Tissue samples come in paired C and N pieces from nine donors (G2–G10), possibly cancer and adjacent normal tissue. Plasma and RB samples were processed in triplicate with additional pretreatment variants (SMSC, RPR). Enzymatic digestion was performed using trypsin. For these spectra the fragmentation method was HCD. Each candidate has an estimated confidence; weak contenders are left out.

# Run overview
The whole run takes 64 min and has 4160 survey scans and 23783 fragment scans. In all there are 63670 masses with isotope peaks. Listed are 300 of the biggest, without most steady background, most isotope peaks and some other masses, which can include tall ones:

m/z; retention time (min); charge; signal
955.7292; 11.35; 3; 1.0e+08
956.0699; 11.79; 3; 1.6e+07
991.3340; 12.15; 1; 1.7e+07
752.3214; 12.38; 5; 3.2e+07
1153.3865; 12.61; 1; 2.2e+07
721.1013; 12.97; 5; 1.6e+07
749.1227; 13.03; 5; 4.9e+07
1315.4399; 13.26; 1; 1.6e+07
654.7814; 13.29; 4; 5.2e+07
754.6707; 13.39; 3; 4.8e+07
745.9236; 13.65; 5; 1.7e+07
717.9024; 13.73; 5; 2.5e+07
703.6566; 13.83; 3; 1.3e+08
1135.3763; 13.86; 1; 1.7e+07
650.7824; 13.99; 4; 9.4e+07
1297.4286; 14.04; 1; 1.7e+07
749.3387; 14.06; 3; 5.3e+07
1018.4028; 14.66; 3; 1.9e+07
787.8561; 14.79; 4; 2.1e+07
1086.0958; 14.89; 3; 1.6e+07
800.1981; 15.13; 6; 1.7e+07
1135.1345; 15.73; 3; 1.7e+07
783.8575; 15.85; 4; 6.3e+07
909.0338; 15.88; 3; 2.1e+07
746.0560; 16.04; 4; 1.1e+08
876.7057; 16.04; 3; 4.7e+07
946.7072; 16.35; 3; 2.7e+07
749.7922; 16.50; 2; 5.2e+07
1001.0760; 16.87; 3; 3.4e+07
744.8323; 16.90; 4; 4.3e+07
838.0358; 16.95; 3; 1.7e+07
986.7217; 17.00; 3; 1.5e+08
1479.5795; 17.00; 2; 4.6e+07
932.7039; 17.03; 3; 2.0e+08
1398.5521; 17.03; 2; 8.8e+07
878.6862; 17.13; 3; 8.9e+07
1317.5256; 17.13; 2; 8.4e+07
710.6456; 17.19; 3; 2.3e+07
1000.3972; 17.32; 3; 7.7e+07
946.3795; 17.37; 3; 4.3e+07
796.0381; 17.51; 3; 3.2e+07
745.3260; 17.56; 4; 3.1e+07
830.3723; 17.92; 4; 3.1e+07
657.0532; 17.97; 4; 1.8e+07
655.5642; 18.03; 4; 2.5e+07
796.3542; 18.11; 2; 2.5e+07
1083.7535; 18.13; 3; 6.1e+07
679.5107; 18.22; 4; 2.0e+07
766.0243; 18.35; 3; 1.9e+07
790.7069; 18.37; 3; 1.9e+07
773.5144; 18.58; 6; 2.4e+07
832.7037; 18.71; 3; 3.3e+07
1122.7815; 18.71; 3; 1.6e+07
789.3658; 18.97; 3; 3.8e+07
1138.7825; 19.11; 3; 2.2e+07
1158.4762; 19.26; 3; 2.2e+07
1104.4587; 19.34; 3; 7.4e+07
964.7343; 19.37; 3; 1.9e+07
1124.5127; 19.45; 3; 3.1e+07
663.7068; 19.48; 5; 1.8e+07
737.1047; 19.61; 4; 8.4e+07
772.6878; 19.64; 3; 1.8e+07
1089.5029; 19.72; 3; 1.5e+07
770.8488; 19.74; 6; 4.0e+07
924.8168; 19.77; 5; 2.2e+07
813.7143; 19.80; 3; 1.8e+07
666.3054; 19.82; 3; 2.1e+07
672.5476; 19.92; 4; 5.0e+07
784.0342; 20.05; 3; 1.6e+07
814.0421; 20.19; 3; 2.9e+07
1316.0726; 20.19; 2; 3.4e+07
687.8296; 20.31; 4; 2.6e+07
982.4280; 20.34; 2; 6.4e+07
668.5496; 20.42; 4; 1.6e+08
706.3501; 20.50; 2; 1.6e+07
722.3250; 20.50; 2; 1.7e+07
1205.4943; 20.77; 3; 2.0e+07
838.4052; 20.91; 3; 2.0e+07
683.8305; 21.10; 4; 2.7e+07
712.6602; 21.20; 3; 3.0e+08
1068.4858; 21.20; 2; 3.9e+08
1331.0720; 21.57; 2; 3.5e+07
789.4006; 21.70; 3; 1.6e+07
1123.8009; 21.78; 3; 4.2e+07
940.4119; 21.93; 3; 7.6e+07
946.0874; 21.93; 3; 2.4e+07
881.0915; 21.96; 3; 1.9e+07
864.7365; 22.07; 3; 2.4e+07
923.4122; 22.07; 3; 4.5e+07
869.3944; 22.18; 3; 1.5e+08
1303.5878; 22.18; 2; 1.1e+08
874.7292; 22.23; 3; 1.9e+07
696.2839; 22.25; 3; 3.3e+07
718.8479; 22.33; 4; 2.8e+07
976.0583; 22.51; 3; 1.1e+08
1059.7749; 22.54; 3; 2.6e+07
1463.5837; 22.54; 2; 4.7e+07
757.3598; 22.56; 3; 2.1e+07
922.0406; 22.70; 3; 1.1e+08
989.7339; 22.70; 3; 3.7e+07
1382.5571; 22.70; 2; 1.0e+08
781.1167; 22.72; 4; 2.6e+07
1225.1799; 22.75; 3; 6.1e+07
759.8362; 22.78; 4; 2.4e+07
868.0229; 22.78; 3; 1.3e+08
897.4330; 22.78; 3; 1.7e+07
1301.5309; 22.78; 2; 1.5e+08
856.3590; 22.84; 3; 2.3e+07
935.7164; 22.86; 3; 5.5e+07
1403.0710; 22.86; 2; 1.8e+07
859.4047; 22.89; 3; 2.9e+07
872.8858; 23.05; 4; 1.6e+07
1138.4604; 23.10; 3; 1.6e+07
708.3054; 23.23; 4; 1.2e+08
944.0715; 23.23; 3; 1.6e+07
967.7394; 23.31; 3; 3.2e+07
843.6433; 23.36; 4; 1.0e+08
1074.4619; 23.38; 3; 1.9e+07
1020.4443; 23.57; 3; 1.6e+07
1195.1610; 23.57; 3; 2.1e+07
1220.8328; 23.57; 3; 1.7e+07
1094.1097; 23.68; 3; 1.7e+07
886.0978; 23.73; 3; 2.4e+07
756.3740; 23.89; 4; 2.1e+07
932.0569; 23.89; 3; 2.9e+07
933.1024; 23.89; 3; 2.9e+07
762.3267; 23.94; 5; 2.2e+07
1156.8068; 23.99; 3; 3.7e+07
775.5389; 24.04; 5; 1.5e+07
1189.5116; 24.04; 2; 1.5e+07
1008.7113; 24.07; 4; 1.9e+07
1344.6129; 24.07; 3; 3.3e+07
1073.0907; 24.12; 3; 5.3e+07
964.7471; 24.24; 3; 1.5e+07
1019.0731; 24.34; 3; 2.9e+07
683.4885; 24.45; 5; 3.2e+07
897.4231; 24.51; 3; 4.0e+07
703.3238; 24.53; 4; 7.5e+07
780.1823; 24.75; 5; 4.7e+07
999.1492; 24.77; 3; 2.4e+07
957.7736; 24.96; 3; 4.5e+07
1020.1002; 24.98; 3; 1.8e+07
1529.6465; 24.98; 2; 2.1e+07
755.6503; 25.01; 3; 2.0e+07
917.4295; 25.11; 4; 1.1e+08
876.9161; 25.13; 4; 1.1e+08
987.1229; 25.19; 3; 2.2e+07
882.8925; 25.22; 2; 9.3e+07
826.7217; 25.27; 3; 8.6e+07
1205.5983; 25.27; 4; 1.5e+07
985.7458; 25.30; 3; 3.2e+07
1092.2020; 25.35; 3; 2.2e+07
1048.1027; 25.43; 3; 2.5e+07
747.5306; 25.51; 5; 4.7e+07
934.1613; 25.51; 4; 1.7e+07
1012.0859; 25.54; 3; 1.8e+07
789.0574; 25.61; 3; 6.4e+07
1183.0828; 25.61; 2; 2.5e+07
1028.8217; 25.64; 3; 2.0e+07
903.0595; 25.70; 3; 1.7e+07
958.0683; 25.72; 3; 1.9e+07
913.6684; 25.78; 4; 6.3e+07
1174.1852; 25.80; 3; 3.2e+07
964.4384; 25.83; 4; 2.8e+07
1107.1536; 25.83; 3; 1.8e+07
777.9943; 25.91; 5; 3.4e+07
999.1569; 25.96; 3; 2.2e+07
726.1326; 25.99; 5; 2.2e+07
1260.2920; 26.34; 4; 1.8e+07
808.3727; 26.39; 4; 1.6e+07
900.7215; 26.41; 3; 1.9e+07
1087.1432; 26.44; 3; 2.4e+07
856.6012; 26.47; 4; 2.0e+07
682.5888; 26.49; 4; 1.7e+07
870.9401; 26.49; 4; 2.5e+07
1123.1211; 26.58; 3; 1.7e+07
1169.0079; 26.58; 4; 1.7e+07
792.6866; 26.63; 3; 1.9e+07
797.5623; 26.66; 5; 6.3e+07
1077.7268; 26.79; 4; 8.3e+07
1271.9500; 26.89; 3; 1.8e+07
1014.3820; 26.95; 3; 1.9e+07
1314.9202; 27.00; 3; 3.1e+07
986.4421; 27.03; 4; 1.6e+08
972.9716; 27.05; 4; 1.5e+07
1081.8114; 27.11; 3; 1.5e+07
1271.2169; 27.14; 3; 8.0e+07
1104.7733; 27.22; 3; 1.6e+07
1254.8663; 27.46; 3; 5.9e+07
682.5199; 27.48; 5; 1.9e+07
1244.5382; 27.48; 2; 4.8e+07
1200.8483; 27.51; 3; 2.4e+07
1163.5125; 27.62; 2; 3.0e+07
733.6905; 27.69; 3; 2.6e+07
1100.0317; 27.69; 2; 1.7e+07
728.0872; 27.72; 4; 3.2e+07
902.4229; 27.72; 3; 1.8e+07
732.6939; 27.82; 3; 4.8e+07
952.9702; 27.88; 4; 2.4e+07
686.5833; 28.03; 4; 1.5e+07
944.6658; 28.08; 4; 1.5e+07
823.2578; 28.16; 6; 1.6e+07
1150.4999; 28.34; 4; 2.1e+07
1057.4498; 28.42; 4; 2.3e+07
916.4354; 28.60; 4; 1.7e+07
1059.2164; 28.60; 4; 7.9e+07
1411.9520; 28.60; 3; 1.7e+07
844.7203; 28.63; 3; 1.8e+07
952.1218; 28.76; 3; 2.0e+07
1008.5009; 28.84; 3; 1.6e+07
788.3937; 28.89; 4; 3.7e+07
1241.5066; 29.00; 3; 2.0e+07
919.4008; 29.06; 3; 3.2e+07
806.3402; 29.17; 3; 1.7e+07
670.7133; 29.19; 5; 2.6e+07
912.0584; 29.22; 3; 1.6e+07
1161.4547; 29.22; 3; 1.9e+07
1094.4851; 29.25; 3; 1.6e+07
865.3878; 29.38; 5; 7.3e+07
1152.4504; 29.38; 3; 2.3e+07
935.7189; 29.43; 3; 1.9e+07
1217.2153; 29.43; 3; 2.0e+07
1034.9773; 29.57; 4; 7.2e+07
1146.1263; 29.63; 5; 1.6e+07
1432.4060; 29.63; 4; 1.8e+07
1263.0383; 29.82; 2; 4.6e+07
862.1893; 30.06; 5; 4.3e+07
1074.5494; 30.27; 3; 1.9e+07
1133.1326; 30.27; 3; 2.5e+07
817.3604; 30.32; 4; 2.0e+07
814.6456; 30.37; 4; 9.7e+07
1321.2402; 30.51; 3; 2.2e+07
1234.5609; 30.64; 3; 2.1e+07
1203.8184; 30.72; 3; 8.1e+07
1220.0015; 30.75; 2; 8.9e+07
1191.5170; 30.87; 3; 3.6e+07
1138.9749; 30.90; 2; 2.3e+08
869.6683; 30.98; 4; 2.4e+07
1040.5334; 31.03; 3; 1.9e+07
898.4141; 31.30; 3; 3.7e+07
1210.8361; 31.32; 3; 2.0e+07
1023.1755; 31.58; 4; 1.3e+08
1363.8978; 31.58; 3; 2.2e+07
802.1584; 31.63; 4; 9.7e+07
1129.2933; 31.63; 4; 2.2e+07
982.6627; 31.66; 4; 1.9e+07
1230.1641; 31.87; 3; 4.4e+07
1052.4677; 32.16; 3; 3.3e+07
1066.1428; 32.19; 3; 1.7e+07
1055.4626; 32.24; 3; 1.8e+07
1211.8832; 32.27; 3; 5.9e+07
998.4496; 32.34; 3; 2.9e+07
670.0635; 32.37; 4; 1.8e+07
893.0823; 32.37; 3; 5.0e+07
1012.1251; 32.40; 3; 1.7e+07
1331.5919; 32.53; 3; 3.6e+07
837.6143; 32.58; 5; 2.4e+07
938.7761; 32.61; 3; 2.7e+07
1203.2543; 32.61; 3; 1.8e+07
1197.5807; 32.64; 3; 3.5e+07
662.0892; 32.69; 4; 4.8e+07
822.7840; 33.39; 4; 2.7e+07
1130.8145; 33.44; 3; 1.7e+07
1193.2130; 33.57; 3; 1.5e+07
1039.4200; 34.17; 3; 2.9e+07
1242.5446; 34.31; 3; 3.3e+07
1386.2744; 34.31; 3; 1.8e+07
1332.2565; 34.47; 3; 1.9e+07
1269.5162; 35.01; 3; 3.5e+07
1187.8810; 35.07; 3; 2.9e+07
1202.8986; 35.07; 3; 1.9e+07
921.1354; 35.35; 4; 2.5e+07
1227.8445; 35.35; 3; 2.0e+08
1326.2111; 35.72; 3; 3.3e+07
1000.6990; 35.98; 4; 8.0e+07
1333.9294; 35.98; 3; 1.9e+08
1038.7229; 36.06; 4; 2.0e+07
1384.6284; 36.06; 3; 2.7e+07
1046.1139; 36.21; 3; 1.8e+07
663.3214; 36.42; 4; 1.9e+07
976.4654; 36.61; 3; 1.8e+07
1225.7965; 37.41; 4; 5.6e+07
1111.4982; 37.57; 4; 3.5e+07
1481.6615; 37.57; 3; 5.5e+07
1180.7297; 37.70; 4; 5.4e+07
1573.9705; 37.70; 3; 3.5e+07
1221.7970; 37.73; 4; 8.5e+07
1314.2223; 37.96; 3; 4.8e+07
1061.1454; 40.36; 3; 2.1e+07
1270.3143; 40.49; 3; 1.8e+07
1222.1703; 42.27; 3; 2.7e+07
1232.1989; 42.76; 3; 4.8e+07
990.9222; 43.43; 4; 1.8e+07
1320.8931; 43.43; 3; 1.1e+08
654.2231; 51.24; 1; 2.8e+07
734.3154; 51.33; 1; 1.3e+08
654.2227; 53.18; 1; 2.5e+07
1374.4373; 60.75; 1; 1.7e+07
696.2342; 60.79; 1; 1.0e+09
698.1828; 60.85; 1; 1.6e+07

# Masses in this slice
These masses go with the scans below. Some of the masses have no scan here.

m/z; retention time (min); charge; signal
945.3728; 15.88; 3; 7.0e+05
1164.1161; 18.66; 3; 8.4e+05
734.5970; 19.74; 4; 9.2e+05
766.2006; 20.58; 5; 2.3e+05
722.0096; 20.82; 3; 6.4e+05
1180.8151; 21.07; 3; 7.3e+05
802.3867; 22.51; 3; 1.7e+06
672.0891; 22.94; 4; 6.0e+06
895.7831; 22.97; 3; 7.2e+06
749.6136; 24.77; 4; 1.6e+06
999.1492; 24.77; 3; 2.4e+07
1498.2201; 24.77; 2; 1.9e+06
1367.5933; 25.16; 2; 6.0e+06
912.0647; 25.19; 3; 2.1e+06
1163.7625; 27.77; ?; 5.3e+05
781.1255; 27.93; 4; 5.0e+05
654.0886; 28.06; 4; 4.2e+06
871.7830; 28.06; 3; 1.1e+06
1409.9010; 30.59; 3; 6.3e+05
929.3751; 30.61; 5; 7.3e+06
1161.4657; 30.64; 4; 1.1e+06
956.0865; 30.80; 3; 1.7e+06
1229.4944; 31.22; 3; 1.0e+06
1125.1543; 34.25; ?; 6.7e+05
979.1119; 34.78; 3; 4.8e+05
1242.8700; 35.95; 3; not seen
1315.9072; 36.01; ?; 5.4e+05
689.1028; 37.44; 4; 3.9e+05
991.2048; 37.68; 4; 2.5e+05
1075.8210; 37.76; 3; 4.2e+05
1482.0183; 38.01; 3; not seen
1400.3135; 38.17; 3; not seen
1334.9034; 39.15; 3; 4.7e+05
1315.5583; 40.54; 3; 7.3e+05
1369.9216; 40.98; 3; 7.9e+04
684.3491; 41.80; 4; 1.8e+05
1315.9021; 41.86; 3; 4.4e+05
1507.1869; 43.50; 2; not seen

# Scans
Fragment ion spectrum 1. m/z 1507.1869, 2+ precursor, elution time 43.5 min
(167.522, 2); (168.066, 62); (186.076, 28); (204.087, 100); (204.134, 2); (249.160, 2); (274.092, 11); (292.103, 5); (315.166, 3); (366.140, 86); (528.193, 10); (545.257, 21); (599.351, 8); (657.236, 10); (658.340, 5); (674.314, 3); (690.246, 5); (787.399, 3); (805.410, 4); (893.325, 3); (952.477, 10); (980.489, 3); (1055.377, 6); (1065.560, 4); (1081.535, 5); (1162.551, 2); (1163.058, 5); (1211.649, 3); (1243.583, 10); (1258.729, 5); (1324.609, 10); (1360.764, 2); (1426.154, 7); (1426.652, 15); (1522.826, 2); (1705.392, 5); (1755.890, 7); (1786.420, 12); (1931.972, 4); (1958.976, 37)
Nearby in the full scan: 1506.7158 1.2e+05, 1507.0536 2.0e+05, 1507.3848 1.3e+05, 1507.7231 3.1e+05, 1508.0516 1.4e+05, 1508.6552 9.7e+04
Peak annotations: 204.134 (y_2 +GK), 545.257 (y_5 +PDE), 658.340 (y_6 +L), 805.410 (y_7 +F), 952.477 (y_8 +F), 1065.560 (y_9 +I), 1211.649 (b_11), 315.166 (y_3-H2O), 674.314 (b_7-NH3), 787.399 (b_8-NH3), 1081.535 (b_10-NH3), 249.160 (a_2), 168.066 (oxonium HexNAc-2H2O), 186.076 (oxonium HexNAc-H2O), 204.087 (oxonium HexNAc), 366.140 (oxonium HexHexNAc), 528.193 (oxonium Hex2HexNAc), 1162.551 (Y3++), 1243.583 (Y4++), 1324.609 (Y5++), 1755.890 (Y0), 1958.976 (Y1), 1163.058 (Y3++ M+1)
Top hit: YLGNATAIFFLPDEGK carrying about 1257 Da of N-glycan of unsettled composition
ID confidence: strong
Alternatives: -

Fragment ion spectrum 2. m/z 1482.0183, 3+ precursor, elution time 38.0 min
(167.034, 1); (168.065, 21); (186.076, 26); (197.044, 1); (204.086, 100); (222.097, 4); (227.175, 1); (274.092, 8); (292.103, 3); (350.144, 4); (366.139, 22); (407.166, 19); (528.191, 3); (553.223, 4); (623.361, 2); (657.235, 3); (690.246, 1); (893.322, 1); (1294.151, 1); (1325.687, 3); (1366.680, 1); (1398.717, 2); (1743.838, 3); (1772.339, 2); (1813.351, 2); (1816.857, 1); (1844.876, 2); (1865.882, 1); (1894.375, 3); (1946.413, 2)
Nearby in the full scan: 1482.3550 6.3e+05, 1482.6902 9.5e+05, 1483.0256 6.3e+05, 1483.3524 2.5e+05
Peak annotations: no assignments
Top hit: unidentified

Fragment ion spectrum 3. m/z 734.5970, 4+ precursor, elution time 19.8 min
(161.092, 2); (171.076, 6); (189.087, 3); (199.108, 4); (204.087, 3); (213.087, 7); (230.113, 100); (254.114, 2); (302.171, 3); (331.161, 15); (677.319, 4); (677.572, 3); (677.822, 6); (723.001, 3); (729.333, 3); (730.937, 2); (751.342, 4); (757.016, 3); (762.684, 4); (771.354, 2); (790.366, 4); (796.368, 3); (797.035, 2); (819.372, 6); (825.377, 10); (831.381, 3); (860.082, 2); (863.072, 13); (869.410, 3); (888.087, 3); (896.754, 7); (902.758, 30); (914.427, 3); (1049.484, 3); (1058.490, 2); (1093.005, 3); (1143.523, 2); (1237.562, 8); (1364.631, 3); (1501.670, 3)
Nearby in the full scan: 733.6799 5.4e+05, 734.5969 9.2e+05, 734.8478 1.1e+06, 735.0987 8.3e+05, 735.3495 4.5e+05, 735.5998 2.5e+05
Peak annotations: 230.113 (y_2 +PN), 331.161 (y_3 +T), 189.087 (b_2 +TS), 1364.631 (b_13), 1501.670 (b_14 +H), 751.342 (b_14++), 1058.490 (b_20++), 831.381 (b_24+++), 902.758 (b_26+++ +IT), 213.087 (y_2-NH3), 171.076 (b_2-H2O), 1049.484 (b_20-H2O++), 1093.005 (b_21-H2O++), 1143.523 (b_22-H2O++), 1237.562 (b_24-H2O++), 161.092 (a_2), 199.108 (internal TP), 302.171 (internal TSL)
Top hit: TSTSLHSHTSSTHHPEVTSTSTTSITPN
ID confidence: strong
Alternatives: -

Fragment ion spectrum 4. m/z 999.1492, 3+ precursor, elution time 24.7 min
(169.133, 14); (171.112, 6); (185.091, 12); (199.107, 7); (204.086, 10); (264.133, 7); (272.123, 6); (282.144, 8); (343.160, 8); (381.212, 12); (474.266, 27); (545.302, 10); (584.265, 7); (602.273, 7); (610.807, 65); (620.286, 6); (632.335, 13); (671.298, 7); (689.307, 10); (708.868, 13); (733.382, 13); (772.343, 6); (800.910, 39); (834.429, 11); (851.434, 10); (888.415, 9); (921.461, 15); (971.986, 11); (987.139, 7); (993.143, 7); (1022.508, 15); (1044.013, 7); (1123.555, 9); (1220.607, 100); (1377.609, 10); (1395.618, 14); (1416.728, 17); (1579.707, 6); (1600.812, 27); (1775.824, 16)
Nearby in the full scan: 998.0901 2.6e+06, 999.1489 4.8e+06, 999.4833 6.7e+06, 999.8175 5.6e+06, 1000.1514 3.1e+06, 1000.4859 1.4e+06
Peak annotations: 474.266 (y_4), 545.302 (y_5 +A), 632.335 (y_6 +S), 733.382 (y_7 +T), 834.429 (y_8 +T), 921.461 (y_9 +S), 1022.508 (y_10 +T), 1123.555 (y_11 +T), 1220.607 (y_12 +P), 610.807 (y_12++), 1416.728 (y_14 +PV), 708.868 (y_14++), 1600.812 (y_16 +PS), 800.910 (y_16++), 851.434 (y_17++ +T), 971.986 (y_20++ +PGS), 1044.013 (y_22++ +SG), 620.286 (b_7), 1395.618 (b_16), 1579.707 (b_18 +PS), 1775.824 (b_20 +PV), 185.091 (b_2-H2O), 272.123 (b_3-H2O), 343.160 (b_4-H2O), 602.273 (b_7-H2O), 689.307 (b_8-H2O), 1377.609 (b_16-H2O), 993.143 (p-H2O+++), 171.112 (internal TP-CO), 199.107 (internal TP), 264.133 (internal PSP-H2O), 282.144 (internal PSP), 381.212 (internal PSPV)
Top hit: TTSASTASTTSGPGSTPSPVPTTSTTSAPTTR
ID confidence: strong
Alternatives: -

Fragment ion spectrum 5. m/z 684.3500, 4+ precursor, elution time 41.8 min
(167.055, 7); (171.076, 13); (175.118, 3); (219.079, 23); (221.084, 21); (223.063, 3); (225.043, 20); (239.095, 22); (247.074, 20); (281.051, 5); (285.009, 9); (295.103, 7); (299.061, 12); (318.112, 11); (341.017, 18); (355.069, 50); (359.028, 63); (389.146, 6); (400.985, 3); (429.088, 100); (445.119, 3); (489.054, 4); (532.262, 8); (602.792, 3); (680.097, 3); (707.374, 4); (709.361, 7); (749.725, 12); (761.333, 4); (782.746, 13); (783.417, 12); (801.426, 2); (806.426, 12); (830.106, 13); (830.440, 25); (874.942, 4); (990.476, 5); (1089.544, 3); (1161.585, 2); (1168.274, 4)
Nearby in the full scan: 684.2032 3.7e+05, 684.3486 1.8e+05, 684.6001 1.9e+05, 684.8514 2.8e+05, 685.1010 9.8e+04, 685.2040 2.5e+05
Peak annotations: 175.118 (y_1 +R), 532.262 (y_4 +GHY), 761.333 (y_6 +ND), 990.476 (y_8 +TK), 1089.544 (y_9 +V), 709.361 (y_13++), 801.426 (y_15++ +AL), 874.942 (y_16++ +M[Oxidation]), 749.725 (y_20+++), 782.746 (y_21+++ +V), 806.426 (y_22+++ +A), 830.106 (y_23+++ +A), 247.074 (b_2 +DM), 318.112 (b_3 +A), 389.146 (b_4 +A), 602.792 (b_11++), 219.079 (a_2), 680.097 (p-NH3++++), 830.440 (y_23+++ M+1)
Top hit: DMAAVQRTLM[Oxidation]ALGSLAVTKNDGHYR
ID confidence: very strong
Alternatives: -

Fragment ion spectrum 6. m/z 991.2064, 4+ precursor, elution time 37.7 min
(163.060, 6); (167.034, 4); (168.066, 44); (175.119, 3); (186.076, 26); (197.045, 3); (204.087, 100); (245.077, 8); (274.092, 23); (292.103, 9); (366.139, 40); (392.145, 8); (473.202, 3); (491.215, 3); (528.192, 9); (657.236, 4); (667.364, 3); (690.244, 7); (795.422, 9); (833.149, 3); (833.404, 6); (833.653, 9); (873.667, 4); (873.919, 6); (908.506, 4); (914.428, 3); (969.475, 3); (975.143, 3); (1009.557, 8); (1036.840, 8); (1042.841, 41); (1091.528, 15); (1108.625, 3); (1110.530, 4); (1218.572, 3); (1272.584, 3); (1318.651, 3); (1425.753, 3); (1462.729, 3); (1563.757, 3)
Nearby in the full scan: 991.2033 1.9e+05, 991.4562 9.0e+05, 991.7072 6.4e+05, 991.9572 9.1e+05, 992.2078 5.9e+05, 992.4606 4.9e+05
Peak annotations: 175.119 (y_1 +R), 667.364 (y_5), 795.422 (y_7 +GA), 908.506 (y_8 +L), 1009.557 (y_9 +T), 1108.625 (y_10 +V), 245.077 (b_2 +ED), 392.145 (b_3 +F), 491.215 (b_4 +V), 473.202 (b_4-H2O), 168.066 (oxonium HexNAc-2H2O), 186.076 (oxonium HexNAc-H2O), 204.087 (oxonium HexNAc), 366.139 (oxonium HexHexNAc), 528.192 (oxonium Hex2HexNAc), 833.149 (Y2++++), 873.667 (Y3++++), 975.143 (Y0+++), 1042.841 (Y1+++), 1091.528 (Y1+Fuc+++), 1110.530 (Y2+++), 1218.572 (Y4+++), 1272.584 (Y5+++), 1563.757 (Y1++), 833.404 (Y2++++ M+1), 833.653 (Y2++++ M+2), 873.919 (Y3++++ M+1)
Top hit: EDFVLTAAHC[Carbamidomethyl]WGSNINVTLGAHNIQR carrying about 1038 Da of N-glycan of unsettled composition
ID confidence: strong
Alternatives: -

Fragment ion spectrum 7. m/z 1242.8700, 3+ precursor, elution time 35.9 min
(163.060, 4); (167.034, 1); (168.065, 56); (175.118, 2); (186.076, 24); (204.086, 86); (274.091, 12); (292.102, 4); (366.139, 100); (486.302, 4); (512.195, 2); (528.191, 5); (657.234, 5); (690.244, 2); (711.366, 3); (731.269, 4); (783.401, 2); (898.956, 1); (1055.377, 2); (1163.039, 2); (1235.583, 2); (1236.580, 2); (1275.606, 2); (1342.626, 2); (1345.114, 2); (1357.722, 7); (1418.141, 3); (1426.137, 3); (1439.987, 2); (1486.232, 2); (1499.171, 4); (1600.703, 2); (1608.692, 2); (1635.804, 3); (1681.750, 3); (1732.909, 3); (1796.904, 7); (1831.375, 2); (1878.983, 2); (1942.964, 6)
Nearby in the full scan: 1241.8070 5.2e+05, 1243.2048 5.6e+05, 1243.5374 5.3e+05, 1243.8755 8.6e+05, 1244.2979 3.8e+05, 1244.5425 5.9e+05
Peak annotations: no assignments
Top hit: unknown

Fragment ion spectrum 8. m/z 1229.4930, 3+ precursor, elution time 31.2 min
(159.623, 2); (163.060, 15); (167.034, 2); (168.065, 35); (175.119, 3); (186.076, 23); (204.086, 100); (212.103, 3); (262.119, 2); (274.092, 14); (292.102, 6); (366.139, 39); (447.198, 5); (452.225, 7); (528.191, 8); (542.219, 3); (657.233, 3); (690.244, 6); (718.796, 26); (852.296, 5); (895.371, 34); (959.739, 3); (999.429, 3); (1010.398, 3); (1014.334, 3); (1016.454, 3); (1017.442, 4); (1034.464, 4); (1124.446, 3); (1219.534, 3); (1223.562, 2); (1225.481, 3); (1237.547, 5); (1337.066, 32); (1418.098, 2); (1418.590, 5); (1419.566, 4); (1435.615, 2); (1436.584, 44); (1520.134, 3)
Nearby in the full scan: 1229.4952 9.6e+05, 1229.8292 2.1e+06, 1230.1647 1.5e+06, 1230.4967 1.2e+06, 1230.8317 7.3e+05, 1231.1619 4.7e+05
Peak annotations: no assignments
Top hit: not identified

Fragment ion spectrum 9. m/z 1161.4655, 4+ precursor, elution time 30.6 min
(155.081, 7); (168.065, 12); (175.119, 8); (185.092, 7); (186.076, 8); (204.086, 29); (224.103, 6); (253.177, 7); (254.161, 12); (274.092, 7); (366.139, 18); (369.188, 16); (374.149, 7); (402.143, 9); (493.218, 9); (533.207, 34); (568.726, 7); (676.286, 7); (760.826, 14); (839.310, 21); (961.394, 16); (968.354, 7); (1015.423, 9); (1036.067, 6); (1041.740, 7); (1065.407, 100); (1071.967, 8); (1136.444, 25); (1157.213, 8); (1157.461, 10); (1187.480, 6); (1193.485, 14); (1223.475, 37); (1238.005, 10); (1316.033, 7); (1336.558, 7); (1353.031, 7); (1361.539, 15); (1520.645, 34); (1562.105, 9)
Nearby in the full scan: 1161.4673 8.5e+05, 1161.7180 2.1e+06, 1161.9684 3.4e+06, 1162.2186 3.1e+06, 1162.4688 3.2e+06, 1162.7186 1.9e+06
Peak annotations: 175.119 (y_1 +R), 493.218 (y_4 +SAC[Carbamidomethyl]), 839.310 (y_7 +GC[Carbamidomethyl]E), 968.354 (y_8 +E), 1065.407 (y_9 +P), 533.207 (y_9++), 1136.444 (y_10 +A), 568.726 (y_10++), 1223.475 (y_11 +S), 1336.558 (y_12 +L), 1520.645 (y_14 +PS), 760.826 (y_14++), 961.394 (y_18++), 254.161 (b_2 +RP), 369.188 (b_3 +D), 676.286 (b_5 +FC[Carbamidomethyl]), 1015.423 (b_16++), 1071.967 (b_17++ +L), 1238.005 (b_20++ +C[Carbamidomethyl]GD), 1361.539 (b_22++ +SC[Carbamidomethyl]), 1562.105 (b_26++), 1041.740 (b_26+++), 1193.485 (b_31+++), 1353.031 (b_22-NH3++), 1157.213 (p-NH3++++), 155.081 (internal PG), 185.092 (internal PS), 402.143 (internal SC[Carbamidomethyl]PG), 1157.461 (p-NH3++++ M+1)
Top hit: RPDFC[Carbamidomethyl]PFQC[Carbamidomethyl]PAHSHYELC[Carbamidomethyl]GDSC[Carbamidomethyl]PGSC[Carbamidomethyl]PSLSAPEGC[Carbamidomethyl]ESAC[Carbamidomethyl]R
ID confidence: strong
Alternatives: -

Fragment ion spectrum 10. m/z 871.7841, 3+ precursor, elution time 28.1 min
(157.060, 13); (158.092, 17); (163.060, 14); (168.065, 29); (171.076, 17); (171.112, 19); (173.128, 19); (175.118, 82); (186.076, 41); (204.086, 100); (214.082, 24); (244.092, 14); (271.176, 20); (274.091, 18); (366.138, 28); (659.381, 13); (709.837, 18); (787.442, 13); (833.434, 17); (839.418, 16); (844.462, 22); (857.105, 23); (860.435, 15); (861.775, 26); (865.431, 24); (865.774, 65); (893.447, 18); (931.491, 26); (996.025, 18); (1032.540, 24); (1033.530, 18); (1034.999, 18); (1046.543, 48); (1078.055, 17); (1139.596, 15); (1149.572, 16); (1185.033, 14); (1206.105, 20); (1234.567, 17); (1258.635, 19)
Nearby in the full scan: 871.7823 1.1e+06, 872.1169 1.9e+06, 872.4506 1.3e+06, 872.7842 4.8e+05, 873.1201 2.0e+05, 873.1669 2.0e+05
Peak annotations: 175.118 (y_1 +R), 659.381 (y_7), 787.442 (y_9 +GA), 844.462 (y_10 +G), 931.491 (y_11 +S), 1032.540 (y_12 +T), 833.434 (y_17++), 1034.999 (b_22++), 158.092 (y_1-NH3), 271.176 (y_2-NH3), 1258.635 (y_14-NH3), 996.025 (y_20-NH3++), 1046.543 (y_21-NH3++), 1139.596 (y_23-NH3++), 214.082 (b_3-H2O), 865.774 (p-H2O+++), 171.112 (internal GL)
Top hit: GSSSSVTSRVYQVSRTSGGAGGLGSLR
ID confidence: strong
Alternatives: -

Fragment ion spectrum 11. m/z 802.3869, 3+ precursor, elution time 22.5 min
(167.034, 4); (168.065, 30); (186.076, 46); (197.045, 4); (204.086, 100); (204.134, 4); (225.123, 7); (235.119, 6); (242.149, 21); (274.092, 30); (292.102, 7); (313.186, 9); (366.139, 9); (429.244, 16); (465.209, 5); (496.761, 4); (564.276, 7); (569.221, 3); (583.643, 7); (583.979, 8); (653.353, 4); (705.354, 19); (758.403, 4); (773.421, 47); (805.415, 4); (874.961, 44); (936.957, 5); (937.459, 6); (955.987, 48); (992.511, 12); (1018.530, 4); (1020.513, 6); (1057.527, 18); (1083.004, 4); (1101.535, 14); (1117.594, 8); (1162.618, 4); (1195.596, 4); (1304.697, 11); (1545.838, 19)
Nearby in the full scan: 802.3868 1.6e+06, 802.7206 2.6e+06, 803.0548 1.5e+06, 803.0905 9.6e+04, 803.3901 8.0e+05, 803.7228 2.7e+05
Peak annotations: 204.134 (y_2 +GK), 429.244 (y_4 +PQ), 758.403 (y_7 +TEV), 992.511 (y_9 +PH), 496.761 (y_9++), 1162.618 (y_11 +GL), 1304.697 (y_13 +AA), 242.149 (b_2 +LQ), 313.186 (b_3 +A), 1018.530 (b_10), 1117.594 (b_11 +V), 225.123 (b_2-NH3), 168.065 (oxonium HexNAc-2H2O), 186.076 (oxonium HexNAc-H2O), 204.086 (oxonium HexNAc), 274.092 (oxonium NeuAc-H2O), 292.102 (oxonium NeuAc), 366.139 (oxonium HexHexNAc), 583.643 (Y1+++), 773.421 (Y0++), 874.961 (Y1++), 1545.838 (Y0), 235.119 (internal PH), 465.209 (internal PHTE), 564.276 (internal PHTEV), 583.979 (Y1+++ M+1)
Top hit: LQAAGLPHT[Glycan:O-HexNAc2Hex1NeuAc1]EVPQGK
ID confidence: strong
Alternatives: -

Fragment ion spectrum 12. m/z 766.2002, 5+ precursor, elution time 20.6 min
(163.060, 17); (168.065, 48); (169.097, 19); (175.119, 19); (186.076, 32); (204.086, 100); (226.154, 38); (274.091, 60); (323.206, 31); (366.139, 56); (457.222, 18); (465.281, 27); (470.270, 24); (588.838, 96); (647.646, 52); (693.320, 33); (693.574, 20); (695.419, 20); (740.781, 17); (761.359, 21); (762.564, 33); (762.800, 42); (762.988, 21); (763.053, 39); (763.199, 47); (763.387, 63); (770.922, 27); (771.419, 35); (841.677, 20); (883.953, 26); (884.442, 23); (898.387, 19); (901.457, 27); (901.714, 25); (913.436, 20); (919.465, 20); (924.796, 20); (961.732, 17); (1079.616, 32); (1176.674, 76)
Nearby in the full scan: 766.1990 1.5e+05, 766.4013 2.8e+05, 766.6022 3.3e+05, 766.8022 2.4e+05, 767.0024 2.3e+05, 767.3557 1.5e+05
Peak annotations: 175.119 (y_1 +R), 470.270 (y_4 +PPT), 695.419 (y_6 +PK), 1079.616 (y_10), 1176.674 (y_11 +P), 588.838 (y_11++), 763.053 (y_23+++), 924.796 (y_28+++), 226.154 (b_2 +KP), 465.281 (b_5 +APA), 770.922 (b_16++), 884.442 (b_28+++), 762.800 (p-NH3^5), 323.206 (internal PPK), 763.387 (y_23+++ M+1), 771.419 (b_16++ M+1)
Top hit: KPAPAPPKPGNPPPGHPGGQSSSGTSQHPPSLSPKPPTR
ID confidence: weak
Alternatives: -

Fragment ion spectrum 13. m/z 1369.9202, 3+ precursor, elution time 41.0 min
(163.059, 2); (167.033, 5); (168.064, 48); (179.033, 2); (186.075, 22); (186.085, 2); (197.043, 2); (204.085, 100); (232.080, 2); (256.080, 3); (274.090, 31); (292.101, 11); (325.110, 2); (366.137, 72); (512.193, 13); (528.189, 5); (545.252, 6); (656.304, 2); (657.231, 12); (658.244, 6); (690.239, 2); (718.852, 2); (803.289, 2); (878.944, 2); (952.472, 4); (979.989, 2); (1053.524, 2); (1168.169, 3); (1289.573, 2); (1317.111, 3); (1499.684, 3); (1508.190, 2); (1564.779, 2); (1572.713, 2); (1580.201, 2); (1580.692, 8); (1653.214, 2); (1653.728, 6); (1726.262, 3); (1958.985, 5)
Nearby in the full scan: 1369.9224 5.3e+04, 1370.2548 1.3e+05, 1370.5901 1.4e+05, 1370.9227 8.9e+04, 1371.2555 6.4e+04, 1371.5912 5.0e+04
Peak annotations: no assignments
Top hit: unknown

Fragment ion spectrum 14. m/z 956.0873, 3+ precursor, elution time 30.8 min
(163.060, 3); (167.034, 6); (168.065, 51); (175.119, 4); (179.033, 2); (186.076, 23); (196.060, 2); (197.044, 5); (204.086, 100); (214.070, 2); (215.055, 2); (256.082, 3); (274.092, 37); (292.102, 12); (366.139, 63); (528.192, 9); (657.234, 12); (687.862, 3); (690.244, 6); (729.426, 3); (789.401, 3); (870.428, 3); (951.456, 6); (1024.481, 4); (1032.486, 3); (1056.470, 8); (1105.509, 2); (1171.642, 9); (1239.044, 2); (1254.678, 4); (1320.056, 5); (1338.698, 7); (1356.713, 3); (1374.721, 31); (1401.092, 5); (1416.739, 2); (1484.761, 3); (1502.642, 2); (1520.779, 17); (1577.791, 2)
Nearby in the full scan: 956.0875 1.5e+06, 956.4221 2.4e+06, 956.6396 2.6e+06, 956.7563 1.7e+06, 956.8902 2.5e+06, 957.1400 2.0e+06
Peak annotations: 175.119 (y_1 +R), 729.426 (y_6), 168.065 (oxonium HexNAc-2H2O), 186.076 (oxonium HexNAc-H2O), 204.086 (oxonium HexNAc), 274.092 (oxonium NeuAc-H2O), 292.102 (oxonium NeuAc), 366.139 (oxonium HexHexNAc), 528.192 (oxonium Hex2HexNAc), 657.234 (oxonium HexHexNAcNeuAc), 687.862 (Y1++), 789.401 (Y2++), 870.428 (Y3++), 951.456 (Y4++), 1032.486 (Y5++), 1171.642 (Y0), 1374.721 (Y1), 1520.779 (Y1+Fuc), 1577.791 (Y2)
Top hit: N[Glycan:HexNAc3Hex4Fuc1NeuAc1]NTIVNELVR
ID confidence: strong
Alternatives: -

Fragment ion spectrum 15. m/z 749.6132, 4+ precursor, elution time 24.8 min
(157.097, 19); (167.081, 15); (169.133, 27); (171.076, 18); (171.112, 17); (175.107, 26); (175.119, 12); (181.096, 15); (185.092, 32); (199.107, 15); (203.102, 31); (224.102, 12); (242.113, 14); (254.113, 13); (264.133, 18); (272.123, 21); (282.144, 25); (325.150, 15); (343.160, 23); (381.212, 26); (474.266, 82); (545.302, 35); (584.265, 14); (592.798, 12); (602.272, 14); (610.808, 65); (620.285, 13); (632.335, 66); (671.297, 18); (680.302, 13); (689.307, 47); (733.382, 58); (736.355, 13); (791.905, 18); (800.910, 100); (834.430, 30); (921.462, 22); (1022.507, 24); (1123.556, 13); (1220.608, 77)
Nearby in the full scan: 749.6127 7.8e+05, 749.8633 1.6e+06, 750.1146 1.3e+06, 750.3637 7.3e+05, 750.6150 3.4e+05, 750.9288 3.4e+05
The same neutral mass as scan 4, at another charge and at about the same time. Recurring here: that scan's y_7, y_8, y_9, y_10, y_11, y_12, y_12++ and y_16++.
Peak annotations: 175.119 (y_1 +R), 474.266 (y_4 +PTT), 545.302 (y_5 +A), 632.335 (y_6 +S), 733.382 (y_7 +T), 834.430 (y_8 +T), 921.462 (y_9 +S), 1022.507 (y_10 +T), 1123.556 (y_11 +T), 1220.608 (y_12 +P), 610.808 (y_12++), 800.910 (y_16++), 203.102 (b_2 +TT), 620.285 (b_7), 791.905 (y_16-H2O++), 185.092 (b_2-H2O), 272.123 (b_3-H2O), 343.160 (b_4-H2O), 602.272 (b_7-H2O), 689.307 (b_8-H2O), 175.107 (a_2), 171.112 (internal TP-CO), 181.096 (internal TP-H2O), 199.107 (internal TP), 224.102 (internal SGP-H2O), 242.113 (internal SGP), 264.133 (internal PSP-H2O), 282.144 (internal PSP), 381.212 (internal PSPV)
Top hit: TTSASTASTTSGPGSTPSPVPTTSTTSAPTTR
ID confidence: strong
Alternatives: -

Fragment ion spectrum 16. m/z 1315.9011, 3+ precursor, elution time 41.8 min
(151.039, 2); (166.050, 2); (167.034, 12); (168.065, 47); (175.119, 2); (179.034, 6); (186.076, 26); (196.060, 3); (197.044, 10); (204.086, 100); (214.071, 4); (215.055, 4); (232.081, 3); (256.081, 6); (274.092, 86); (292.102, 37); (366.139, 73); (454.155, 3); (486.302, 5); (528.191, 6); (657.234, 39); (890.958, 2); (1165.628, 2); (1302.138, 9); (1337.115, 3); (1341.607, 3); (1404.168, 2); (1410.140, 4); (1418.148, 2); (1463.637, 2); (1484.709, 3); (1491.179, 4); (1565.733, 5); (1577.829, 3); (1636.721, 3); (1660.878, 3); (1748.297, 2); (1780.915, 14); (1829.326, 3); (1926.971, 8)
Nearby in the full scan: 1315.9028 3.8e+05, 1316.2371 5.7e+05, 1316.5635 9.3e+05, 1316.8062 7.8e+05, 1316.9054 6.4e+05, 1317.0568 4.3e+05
Peak annotations: no assignments
Top hit: no reliable match

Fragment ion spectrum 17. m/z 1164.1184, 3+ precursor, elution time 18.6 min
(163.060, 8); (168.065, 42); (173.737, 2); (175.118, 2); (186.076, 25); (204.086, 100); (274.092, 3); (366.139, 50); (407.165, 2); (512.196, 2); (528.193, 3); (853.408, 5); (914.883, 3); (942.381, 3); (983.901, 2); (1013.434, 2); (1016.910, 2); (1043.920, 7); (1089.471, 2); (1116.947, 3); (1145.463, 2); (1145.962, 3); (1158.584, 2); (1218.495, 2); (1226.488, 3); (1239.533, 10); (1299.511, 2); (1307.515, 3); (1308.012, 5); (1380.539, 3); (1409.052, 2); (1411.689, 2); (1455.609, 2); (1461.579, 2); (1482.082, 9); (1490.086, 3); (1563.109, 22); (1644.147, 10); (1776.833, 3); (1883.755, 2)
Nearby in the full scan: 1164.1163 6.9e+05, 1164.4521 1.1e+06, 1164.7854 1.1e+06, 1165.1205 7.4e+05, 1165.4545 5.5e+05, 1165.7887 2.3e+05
Peak annotations: 175.118 (y_1 +R), 853.408 (y_7), 1013.434 (y_8 +C[Carbamidomethyl]), 1239.533 (y_10 +PE), 1455.609 (y_12 +SE), 168.065 (oxonium HexNAc-2H2O), 186.076 (oxonium HexNAc-H2O), 204.086 (oxonium HexNAc), 366.139 (oxonium HexHexNAc), 512.196 (oxonium HexHexNAcFuc), 528.193 (oxonium Hex2HexNAc), 942.381 (Y0++), 1043.920 (Y1++), 1116.947 (Y1+Fuc++), 1145.463 (Y2++), 1218.495 (Y2+Fuc++), 1226.488 (Y3++), 1307.515 (Y4++), 1883.755 (Y0), 1145.962 (Y2++ M+1), 1308.012 (Y4++ M+1)
Top hit: GPN[Glycan:HexNAc4Hex4Fuc1]C[Carbamidomethyl]SEPEC[Carbamidomethyl]PGNC[Carbamidomethyl]HLR
ID confidence: strong
Alternatives: -

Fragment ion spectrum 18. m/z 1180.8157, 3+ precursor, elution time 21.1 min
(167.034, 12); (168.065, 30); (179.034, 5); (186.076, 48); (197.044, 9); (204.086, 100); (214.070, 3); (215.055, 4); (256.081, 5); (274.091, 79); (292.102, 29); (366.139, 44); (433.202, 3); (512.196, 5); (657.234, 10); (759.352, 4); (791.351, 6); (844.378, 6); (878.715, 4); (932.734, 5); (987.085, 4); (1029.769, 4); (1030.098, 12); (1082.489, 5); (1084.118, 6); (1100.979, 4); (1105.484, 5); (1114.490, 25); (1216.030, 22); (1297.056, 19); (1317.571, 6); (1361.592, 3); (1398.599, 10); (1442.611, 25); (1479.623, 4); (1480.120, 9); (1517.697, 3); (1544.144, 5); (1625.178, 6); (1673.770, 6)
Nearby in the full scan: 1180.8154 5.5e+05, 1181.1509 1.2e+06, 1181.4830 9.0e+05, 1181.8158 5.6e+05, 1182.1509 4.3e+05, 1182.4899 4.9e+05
Peak annotations: no assignments
Top hit: unidentified

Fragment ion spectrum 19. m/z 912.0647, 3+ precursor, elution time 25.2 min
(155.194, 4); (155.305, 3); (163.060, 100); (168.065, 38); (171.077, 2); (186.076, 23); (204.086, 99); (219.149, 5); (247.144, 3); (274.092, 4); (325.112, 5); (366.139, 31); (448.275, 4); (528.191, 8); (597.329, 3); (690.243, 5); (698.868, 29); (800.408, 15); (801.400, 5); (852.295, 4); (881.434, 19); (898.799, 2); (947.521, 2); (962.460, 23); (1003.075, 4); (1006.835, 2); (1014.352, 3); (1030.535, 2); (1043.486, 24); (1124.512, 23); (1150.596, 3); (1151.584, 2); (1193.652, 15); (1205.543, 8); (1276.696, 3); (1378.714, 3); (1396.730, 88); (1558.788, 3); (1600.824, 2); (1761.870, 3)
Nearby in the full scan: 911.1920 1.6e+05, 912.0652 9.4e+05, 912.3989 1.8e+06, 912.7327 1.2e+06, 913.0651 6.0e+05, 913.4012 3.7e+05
Peak annotations: 448.275 (y_4), 947.521 (y_9), 247.144 (b_2 +VF), 1030.535 (b_10-NH3), 219.149 (a_2), 168.065 (oxonium HexNAc-2H2O), 186.076 (oxonium HexNAc-H2O), 204.086 (oxonium HexNAc), 366.139 (oxonium HexHexNAc), 528.191 (oxonium Hex2HexNAc), 597.329 (Y0++), 698.868 (Y1++), 800.408 (Y2++), 881.434 (Y3++), 962.460 (Y4++), 1043.486 (Y5++), 1193.652 (Y0), 1396.730 (Y1), 1761.870 (Y3)
Top hit: VFGSQN[Glycan:HexNAc2Hex7]LTTVK
ID confidence: strong
Alternatives: -

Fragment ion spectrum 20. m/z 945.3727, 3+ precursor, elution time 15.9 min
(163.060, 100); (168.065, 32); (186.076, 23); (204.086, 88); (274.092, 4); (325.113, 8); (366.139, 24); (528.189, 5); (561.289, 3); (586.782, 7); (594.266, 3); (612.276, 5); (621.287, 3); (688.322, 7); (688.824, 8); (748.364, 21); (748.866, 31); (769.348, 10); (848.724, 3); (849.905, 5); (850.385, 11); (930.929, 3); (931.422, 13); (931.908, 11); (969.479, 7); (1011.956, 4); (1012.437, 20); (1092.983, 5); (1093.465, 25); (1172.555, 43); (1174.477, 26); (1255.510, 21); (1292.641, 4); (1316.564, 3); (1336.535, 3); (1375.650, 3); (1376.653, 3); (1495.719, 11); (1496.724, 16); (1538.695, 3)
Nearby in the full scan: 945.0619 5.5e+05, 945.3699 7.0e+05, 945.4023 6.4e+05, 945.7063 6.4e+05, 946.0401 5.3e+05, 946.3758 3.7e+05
Peak annotations: no assignments
Top hit: no confident match

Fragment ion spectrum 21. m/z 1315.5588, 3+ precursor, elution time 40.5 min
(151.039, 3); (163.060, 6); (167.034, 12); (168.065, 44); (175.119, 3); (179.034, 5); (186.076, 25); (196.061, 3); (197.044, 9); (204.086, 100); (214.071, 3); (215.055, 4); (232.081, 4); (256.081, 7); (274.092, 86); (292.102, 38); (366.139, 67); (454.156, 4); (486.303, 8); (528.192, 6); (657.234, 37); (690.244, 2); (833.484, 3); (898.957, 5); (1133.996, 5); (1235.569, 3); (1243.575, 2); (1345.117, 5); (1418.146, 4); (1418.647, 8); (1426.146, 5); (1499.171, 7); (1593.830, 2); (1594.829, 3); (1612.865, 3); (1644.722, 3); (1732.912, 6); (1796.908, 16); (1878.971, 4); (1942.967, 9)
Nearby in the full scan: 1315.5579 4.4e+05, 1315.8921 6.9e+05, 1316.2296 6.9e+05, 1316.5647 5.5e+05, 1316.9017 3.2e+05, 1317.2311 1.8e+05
Peak annotations: 175.119 (y_1 +R), 486.303 (y_4 +PTL), 833.484 (y_7 +SFL), 168.065 (oxonium HexNAc-2H2O), 186.076 (oxonium HexNAc-H2O), 204.086 (oxonium HexNAc), 274.092 (oxonium NeuAc-H2O), 292.102 (oxonium NeuAc), 366.139 (oxonium HexHexNAc), 528.192 (oxonium Hex2HexNAc), 657.234 (oxonium HexHexNAcNeuAc), 898.957 (Y1++), 1243.575 (Y5++), 1593.830 (Y0), 1796.908 (Y1), 1942.967 (Y1+Fuc), 1594.829 (Y0 M+1)
Top hit: M[Oxidation]IEN[Glycan:HexNAc4Hex5Fuc1NeuAc2]GSLSFLPTLR
ID confidence: strong
Alternatives: -

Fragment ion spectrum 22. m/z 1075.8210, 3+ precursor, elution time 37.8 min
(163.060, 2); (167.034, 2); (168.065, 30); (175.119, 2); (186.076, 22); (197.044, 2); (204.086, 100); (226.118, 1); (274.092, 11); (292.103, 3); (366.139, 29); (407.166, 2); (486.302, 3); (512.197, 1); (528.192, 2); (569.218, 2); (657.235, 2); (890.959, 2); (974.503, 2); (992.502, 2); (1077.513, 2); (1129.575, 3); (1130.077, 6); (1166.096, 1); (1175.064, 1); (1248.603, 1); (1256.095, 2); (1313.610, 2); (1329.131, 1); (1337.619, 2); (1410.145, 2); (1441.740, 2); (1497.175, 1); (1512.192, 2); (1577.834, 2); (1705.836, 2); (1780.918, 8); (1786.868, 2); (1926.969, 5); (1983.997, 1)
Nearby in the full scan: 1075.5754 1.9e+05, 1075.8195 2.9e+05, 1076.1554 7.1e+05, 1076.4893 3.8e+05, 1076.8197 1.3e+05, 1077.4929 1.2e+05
Peak annotations: no assignments
Top hit: unknown

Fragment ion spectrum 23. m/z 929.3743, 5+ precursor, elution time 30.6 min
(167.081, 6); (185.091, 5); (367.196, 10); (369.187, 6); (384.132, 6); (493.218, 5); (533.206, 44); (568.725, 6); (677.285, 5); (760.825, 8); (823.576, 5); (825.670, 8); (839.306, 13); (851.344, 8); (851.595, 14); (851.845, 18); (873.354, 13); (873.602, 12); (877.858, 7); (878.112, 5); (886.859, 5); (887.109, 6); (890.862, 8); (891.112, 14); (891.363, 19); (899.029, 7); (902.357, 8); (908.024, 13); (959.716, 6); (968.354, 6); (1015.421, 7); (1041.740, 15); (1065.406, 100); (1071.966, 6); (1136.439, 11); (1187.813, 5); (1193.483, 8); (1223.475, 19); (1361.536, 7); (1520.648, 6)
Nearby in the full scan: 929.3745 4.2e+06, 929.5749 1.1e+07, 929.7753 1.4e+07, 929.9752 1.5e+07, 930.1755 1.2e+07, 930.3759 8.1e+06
Same neutral mass as scan 9, in a different charge state and at about the same time. Recurring here: that scan's y_8, y_9, y_9++, y_10, y_10++, y_11, y_14 and y_14++.
Peak annotations: 493.218 (y_4), 839.306 (y_7 +GC[Carbamidomethyl]E), 968.354 (y_8 +E), 1065.406 (y_9 +P), 533.206 (y_9++), 1136.439 (y_10 +A), 568.725 (y_10++), 1223.475 (y_11 +S), 1520.648 (y_14 +PSL), 760.825 (y_14++), 369.187 (b_3 +RPD), 1015.421 (b_16++), 677.285 (b_16+++), 1071.966 (b_17++ +L), 825.670 (b_20+++ +C[Carbamidomethyl]GD), 1361.536 (b_22++ +SC[Carbamidomethyl]), 908.024 (b_22+++), 1041.740 (b_26+++), 1193.483 (b_31+++), 167.081 (internal PS-H2O), 185.091 (internal PS)
Top hit: RPDFC[Carbamidomethyl]PFQC[Carbamidomethyl]PAHSHYELC[Carbamidomethyl]GDSC[Carbamidomethyl]PGSC[Carbamidomethyl]PSLSAPEGC[Carbamidomethyl]ESAC[Carbamidomethyl]R
ID confidence: strong
Alternatives: -

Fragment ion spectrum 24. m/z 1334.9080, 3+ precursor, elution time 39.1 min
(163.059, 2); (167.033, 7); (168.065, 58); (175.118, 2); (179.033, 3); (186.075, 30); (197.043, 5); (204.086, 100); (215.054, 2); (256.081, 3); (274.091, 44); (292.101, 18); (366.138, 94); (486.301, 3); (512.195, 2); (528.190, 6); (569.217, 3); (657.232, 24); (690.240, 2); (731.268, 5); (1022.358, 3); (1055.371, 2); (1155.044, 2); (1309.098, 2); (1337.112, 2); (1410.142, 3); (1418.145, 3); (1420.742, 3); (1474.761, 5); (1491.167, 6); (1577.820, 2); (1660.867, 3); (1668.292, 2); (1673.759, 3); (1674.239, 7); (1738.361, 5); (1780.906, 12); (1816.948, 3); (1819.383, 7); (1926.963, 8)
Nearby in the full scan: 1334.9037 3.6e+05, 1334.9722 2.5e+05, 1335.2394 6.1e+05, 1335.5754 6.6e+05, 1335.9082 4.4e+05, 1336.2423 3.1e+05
Peak annotations: no assignments
Top hit: unassigned

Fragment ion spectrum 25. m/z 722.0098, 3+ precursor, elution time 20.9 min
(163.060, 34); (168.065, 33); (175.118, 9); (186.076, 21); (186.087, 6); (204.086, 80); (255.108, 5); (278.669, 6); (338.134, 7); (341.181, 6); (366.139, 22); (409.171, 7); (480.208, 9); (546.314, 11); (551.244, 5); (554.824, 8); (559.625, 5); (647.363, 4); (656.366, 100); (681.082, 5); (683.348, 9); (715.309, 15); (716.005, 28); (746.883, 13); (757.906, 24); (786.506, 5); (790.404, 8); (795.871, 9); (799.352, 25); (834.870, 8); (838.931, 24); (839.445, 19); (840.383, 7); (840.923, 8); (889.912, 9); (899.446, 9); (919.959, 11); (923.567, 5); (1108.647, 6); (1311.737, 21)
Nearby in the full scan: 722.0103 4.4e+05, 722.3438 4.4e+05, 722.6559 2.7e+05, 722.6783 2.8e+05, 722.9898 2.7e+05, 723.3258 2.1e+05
Peak annotations: 786.506 (y_8), 923.567 (y_9 +H), 186.087 (b_2 +AN), 168.065 (oxonium HexNAc-2H2O), 186.076 (oxonium HexNAc-H2O), 204.086 (oxonium HexNAc), 366.139 (oxonium HexHexNAc), 554.824 (Y0++), 559.625 (Y3+++), 656.366 (Y1++), 757.906 (Y2++), 838.931 (Y3++), 919.959 (Y4++), 1108.647 (Y0), 1311.737 (Y1)
Top hit: AN[Glycan:HexNAc2Hex4]HSGAVVLLK picked at isotope +1
ID confidence: strong
Alternatives: -

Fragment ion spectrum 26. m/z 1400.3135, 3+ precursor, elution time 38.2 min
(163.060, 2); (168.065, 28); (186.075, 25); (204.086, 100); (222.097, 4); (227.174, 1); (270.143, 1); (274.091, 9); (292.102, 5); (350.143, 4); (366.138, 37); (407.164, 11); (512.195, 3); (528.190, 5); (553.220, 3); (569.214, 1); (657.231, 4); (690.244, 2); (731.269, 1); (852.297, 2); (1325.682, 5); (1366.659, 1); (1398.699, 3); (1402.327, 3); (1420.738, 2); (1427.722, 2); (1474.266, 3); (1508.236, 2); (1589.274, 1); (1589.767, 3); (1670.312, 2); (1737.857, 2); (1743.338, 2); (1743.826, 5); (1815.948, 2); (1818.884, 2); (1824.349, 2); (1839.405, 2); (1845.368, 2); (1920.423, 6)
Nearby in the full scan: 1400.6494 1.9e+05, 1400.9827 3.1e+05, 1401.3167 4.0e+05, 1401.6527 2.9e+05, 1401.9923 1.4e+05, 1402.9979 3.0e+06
Peak annotations: no assignments
Top hit: unknown

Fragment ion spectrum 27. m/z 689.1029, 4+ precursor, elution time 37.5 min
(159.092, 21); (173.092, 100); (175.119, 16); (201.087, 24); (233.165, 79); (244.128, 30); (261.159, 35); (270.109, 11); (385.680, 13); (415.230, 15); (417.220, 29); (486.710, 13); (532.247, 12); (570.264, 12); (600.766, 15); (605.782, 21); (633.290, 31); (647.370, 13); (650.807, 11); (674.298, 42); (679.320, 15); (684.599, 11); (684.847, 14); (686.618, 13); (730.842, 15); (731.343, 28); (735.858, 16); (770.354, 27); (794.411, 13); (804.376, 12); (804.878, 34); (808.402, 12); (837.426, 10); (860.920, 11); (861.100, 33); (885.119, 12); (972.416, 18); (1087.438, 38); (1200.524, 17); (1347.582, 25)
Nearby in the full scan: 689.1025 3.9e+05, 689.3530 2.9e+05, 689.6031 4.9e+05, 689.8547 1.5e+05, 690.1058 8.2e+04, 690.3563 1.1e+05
Peak annotations: 175.119 (y_1 +R), 417.220 (y_3 +NQ), 532.247 (y_4 +D), 633.290 (y_5 +T), 770.354 (y_6 +H), 385.680 (y_6++), 972.416 (y_8 +SD), 486.710 (y_8++), 1087.438 (y_9 +D), 1200.524 (y_10 +I), 600.766 (y_10++), 1347.582 (y_11 +F), 674.298 (y_11++), 730.842 (y_12++ +I), 804.376 (y_13++ +F), 860.920 (y_14++ +L), 794.411 (y_20+++), 837.426 (y_21+++ +E), 861.100 (y_22+++ +A), 173.092 (b_2 +TA), 244.128 (b_3 +A), 684.599 (p-H2O++++), 684.847 (p-NH3++++), 201.087 (internal AE), 233.165 (internal LF-CO), 261.159 (internal LF)
Top hit: TAAESFKGKILFIFIDSDHTDNQR
ID confidence: very strong
Alternatives: -

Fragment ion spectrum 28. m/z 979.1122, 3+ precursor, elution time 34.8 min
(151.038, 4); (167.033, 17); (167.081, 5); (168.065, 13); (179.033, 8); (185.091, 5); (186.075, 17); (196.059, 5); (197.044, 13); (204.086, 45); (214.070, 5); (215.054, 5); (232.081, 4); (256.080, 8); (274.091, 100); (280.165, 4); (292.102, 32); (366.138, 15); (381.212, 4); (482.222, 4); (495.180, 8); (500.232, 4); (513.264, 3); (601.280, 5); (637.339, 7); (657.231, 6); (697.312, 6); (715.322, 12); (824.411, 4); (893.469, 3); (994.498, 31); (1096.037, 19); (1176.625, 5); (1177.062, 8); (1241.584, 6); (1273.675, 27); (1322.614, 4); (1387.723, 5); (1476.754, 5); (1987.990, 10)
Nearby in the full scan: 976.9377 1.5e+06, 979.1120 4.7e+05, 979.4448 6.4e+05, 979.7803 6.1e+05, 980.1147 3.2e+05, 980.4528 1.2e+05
Peak annotations: no assignments
Top hit: unassigned

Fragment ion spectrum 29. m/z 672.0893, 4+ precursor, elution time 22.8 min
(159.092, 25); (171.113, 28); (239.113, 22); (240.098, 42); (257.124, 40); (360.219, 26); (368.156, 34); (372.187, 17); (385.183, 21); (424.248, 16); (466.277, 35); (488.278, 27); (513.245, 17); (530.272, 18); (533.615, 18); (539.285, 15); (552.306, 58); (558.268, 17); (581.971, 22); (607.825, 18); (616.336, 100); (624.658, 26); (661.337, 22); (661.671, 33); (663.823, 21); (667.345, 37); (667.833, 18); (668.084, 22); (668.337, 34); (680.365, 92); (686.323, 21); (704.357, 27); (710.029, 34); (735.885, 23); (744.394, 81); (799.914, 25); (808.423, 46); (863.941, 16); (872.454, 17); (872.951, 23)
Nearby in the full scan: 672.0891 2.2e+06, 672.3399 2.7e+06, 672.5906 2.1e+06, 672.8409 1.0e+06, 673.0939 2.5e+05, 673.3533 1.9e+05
Peak annotations: 488.278 (y_8++), 552.306 (y_9++ +Q), 616.336 (y_10++ +Q), 680.365 (y_11++ +Q), 744.394 (y_12++ +Q), 808.423 (y_13++ +Q), 539.285 (y_13+++), 872.454 (y_14++ +Q), 581.971 (y_14+++), 624.658 (y_15+++ +Q), 667.345 (y_16+++ +Q), 710.029 (y_17+++ +Q), 171.113 (b_2 +GL), 372.187 (b_4 +NS), 558.268 (b_5 +W), 686.323 (b_6 +Q), 257.124 (y_2-H2O), 607.825 (y_10-NH3++), 735.885 (y_12-NH3++), 799.914 (y_13-NH3++), 863.941 (y_14-NH3++), 530.272 (a_5), 667.833 (p-NH3++++), 385.183 (internal QQQ), 513.245 (internal QQQQ), 159.092 (Imm-W), 668.084 (p-NH3++++ M+1), 668.337 (p-NH3++++ M+2), 872.951 (y_14++ M+1)
Top hit: GLNSWQQQQQQQQQPRPPPRQQ
ID confidence: very strong
Alternatives: -

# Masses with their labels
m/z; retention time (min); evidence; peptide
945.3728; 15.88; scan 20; unassigned
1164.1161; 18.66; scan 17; GPN[Glycan:HexNAc4Hex4Fuc1]C[Carbamidomethyl]SEPEC[Carbamidomethyl]PGNC[Carbamidomethyl]HLR
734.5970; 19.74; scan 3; TSTSLHSHTSSTHHPEVTSTSTTSITPN
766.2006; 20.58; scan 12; KPAPAPPKPGNPPPGHPGGQSSSGTSQHPPSLSPKPPTR (uncertain)
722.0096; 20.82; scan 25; AN[Glycan:HexNAc2Hex4]HSGAVVLLK picked at isotope +1
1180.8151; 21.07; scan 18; unassigned
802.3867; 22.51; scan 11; LQAAGLPHT[Glycan:O-HexNAc2Hex1NeuAc1]EVPQGK
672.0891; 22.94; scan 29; GLNSWQQQQQQQQQPRPPPRQQ
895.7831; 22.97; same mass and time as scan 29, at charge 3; GLNSWQQQQQQQQQPRPPPRQQ
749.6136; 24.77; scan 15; TTSASTASTTSGPGSTPSPVPTTSTTSAPTTR
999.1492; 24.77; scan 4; TTSASTASTTSGPGSTPSPVPTTSTTSAPTTR
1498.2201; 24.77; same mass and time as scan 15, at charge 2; TTSASTASTTSGPGSTPSPVPTTSTTSAPTTR
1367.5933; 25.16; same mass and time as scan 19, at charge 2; VFGSQN[Glycan:HexNAc2Hex7]LTTVK
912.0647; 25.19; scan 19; VFGSQN[Glycan:HexNAc2Hex7]LTTVK
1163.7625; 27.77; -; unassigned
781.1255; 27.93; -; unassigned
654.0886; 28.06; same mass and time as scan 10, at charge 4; GSSSSVTSRVYQVSRTSGGAGGLGSLR
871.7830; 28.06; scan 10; GSSSSVTSRVYQVSRTSGGAGGLGSLR
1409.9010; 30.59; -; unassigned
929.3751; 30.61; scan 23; RPDFC[Carbamidomethyl]PFQC[Carbamidomethyl]PAHSHYELC[Carbamidomethyl]GDSC[Carbamidomethyl]PGSC[Carbamidomethyl]PSLSAPEGC[Carbamidomethyl]ESAC[Carbamidomethyl]R
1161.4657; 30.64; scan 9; RPDFC[Carbamidomethyl]PFQC[Carbamidomethyl]PAHSHYELC[Carbamidomethyl]GDSC[Carbamidomethyl]PGSC[Carbamidomethyl]PSLSAPEGC[Carbamidomethyl]ESAC[Carbamidomethyl]R
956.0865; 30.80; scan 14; N[Glycan:HexNAc3Hex4Fuc1NeuAc1]NTIVNELVR
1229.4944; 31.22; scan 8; unassigned
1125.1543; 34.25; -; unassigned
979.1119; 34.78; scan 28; unassigned
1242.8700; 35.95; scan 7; unassigned
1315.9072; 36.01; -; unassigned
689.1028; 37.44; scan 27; TAAESFKGKILFIFIDSDHTDNQR
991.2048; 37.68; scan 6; EDFVLTAAHC[Carbamidomethyl]WGSNINVTLGAHNIQR with an N-glycan of about 1038 Da, composition not settled
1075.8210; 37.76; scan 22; unassigned
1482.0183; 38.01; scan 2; unassigned
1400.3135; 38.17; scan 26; unassigned
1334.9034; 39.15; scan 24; unassigned
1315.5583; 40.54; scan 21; M[Oxidation]IEN[Glycan:HexNAc4Hex5Fuc1NeuAc2]GSLSFLPTLR
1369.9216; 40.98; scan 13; unassigned
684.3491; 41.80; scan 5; DMAAVQRTLM[Oxidation]ALGSLAVTKNDGHYR
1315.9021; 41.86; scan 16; unassigned
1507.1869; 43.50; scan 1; YLGNATAIFFLPDEGK carrying about 1257 Da of N-glycan of unsettled composition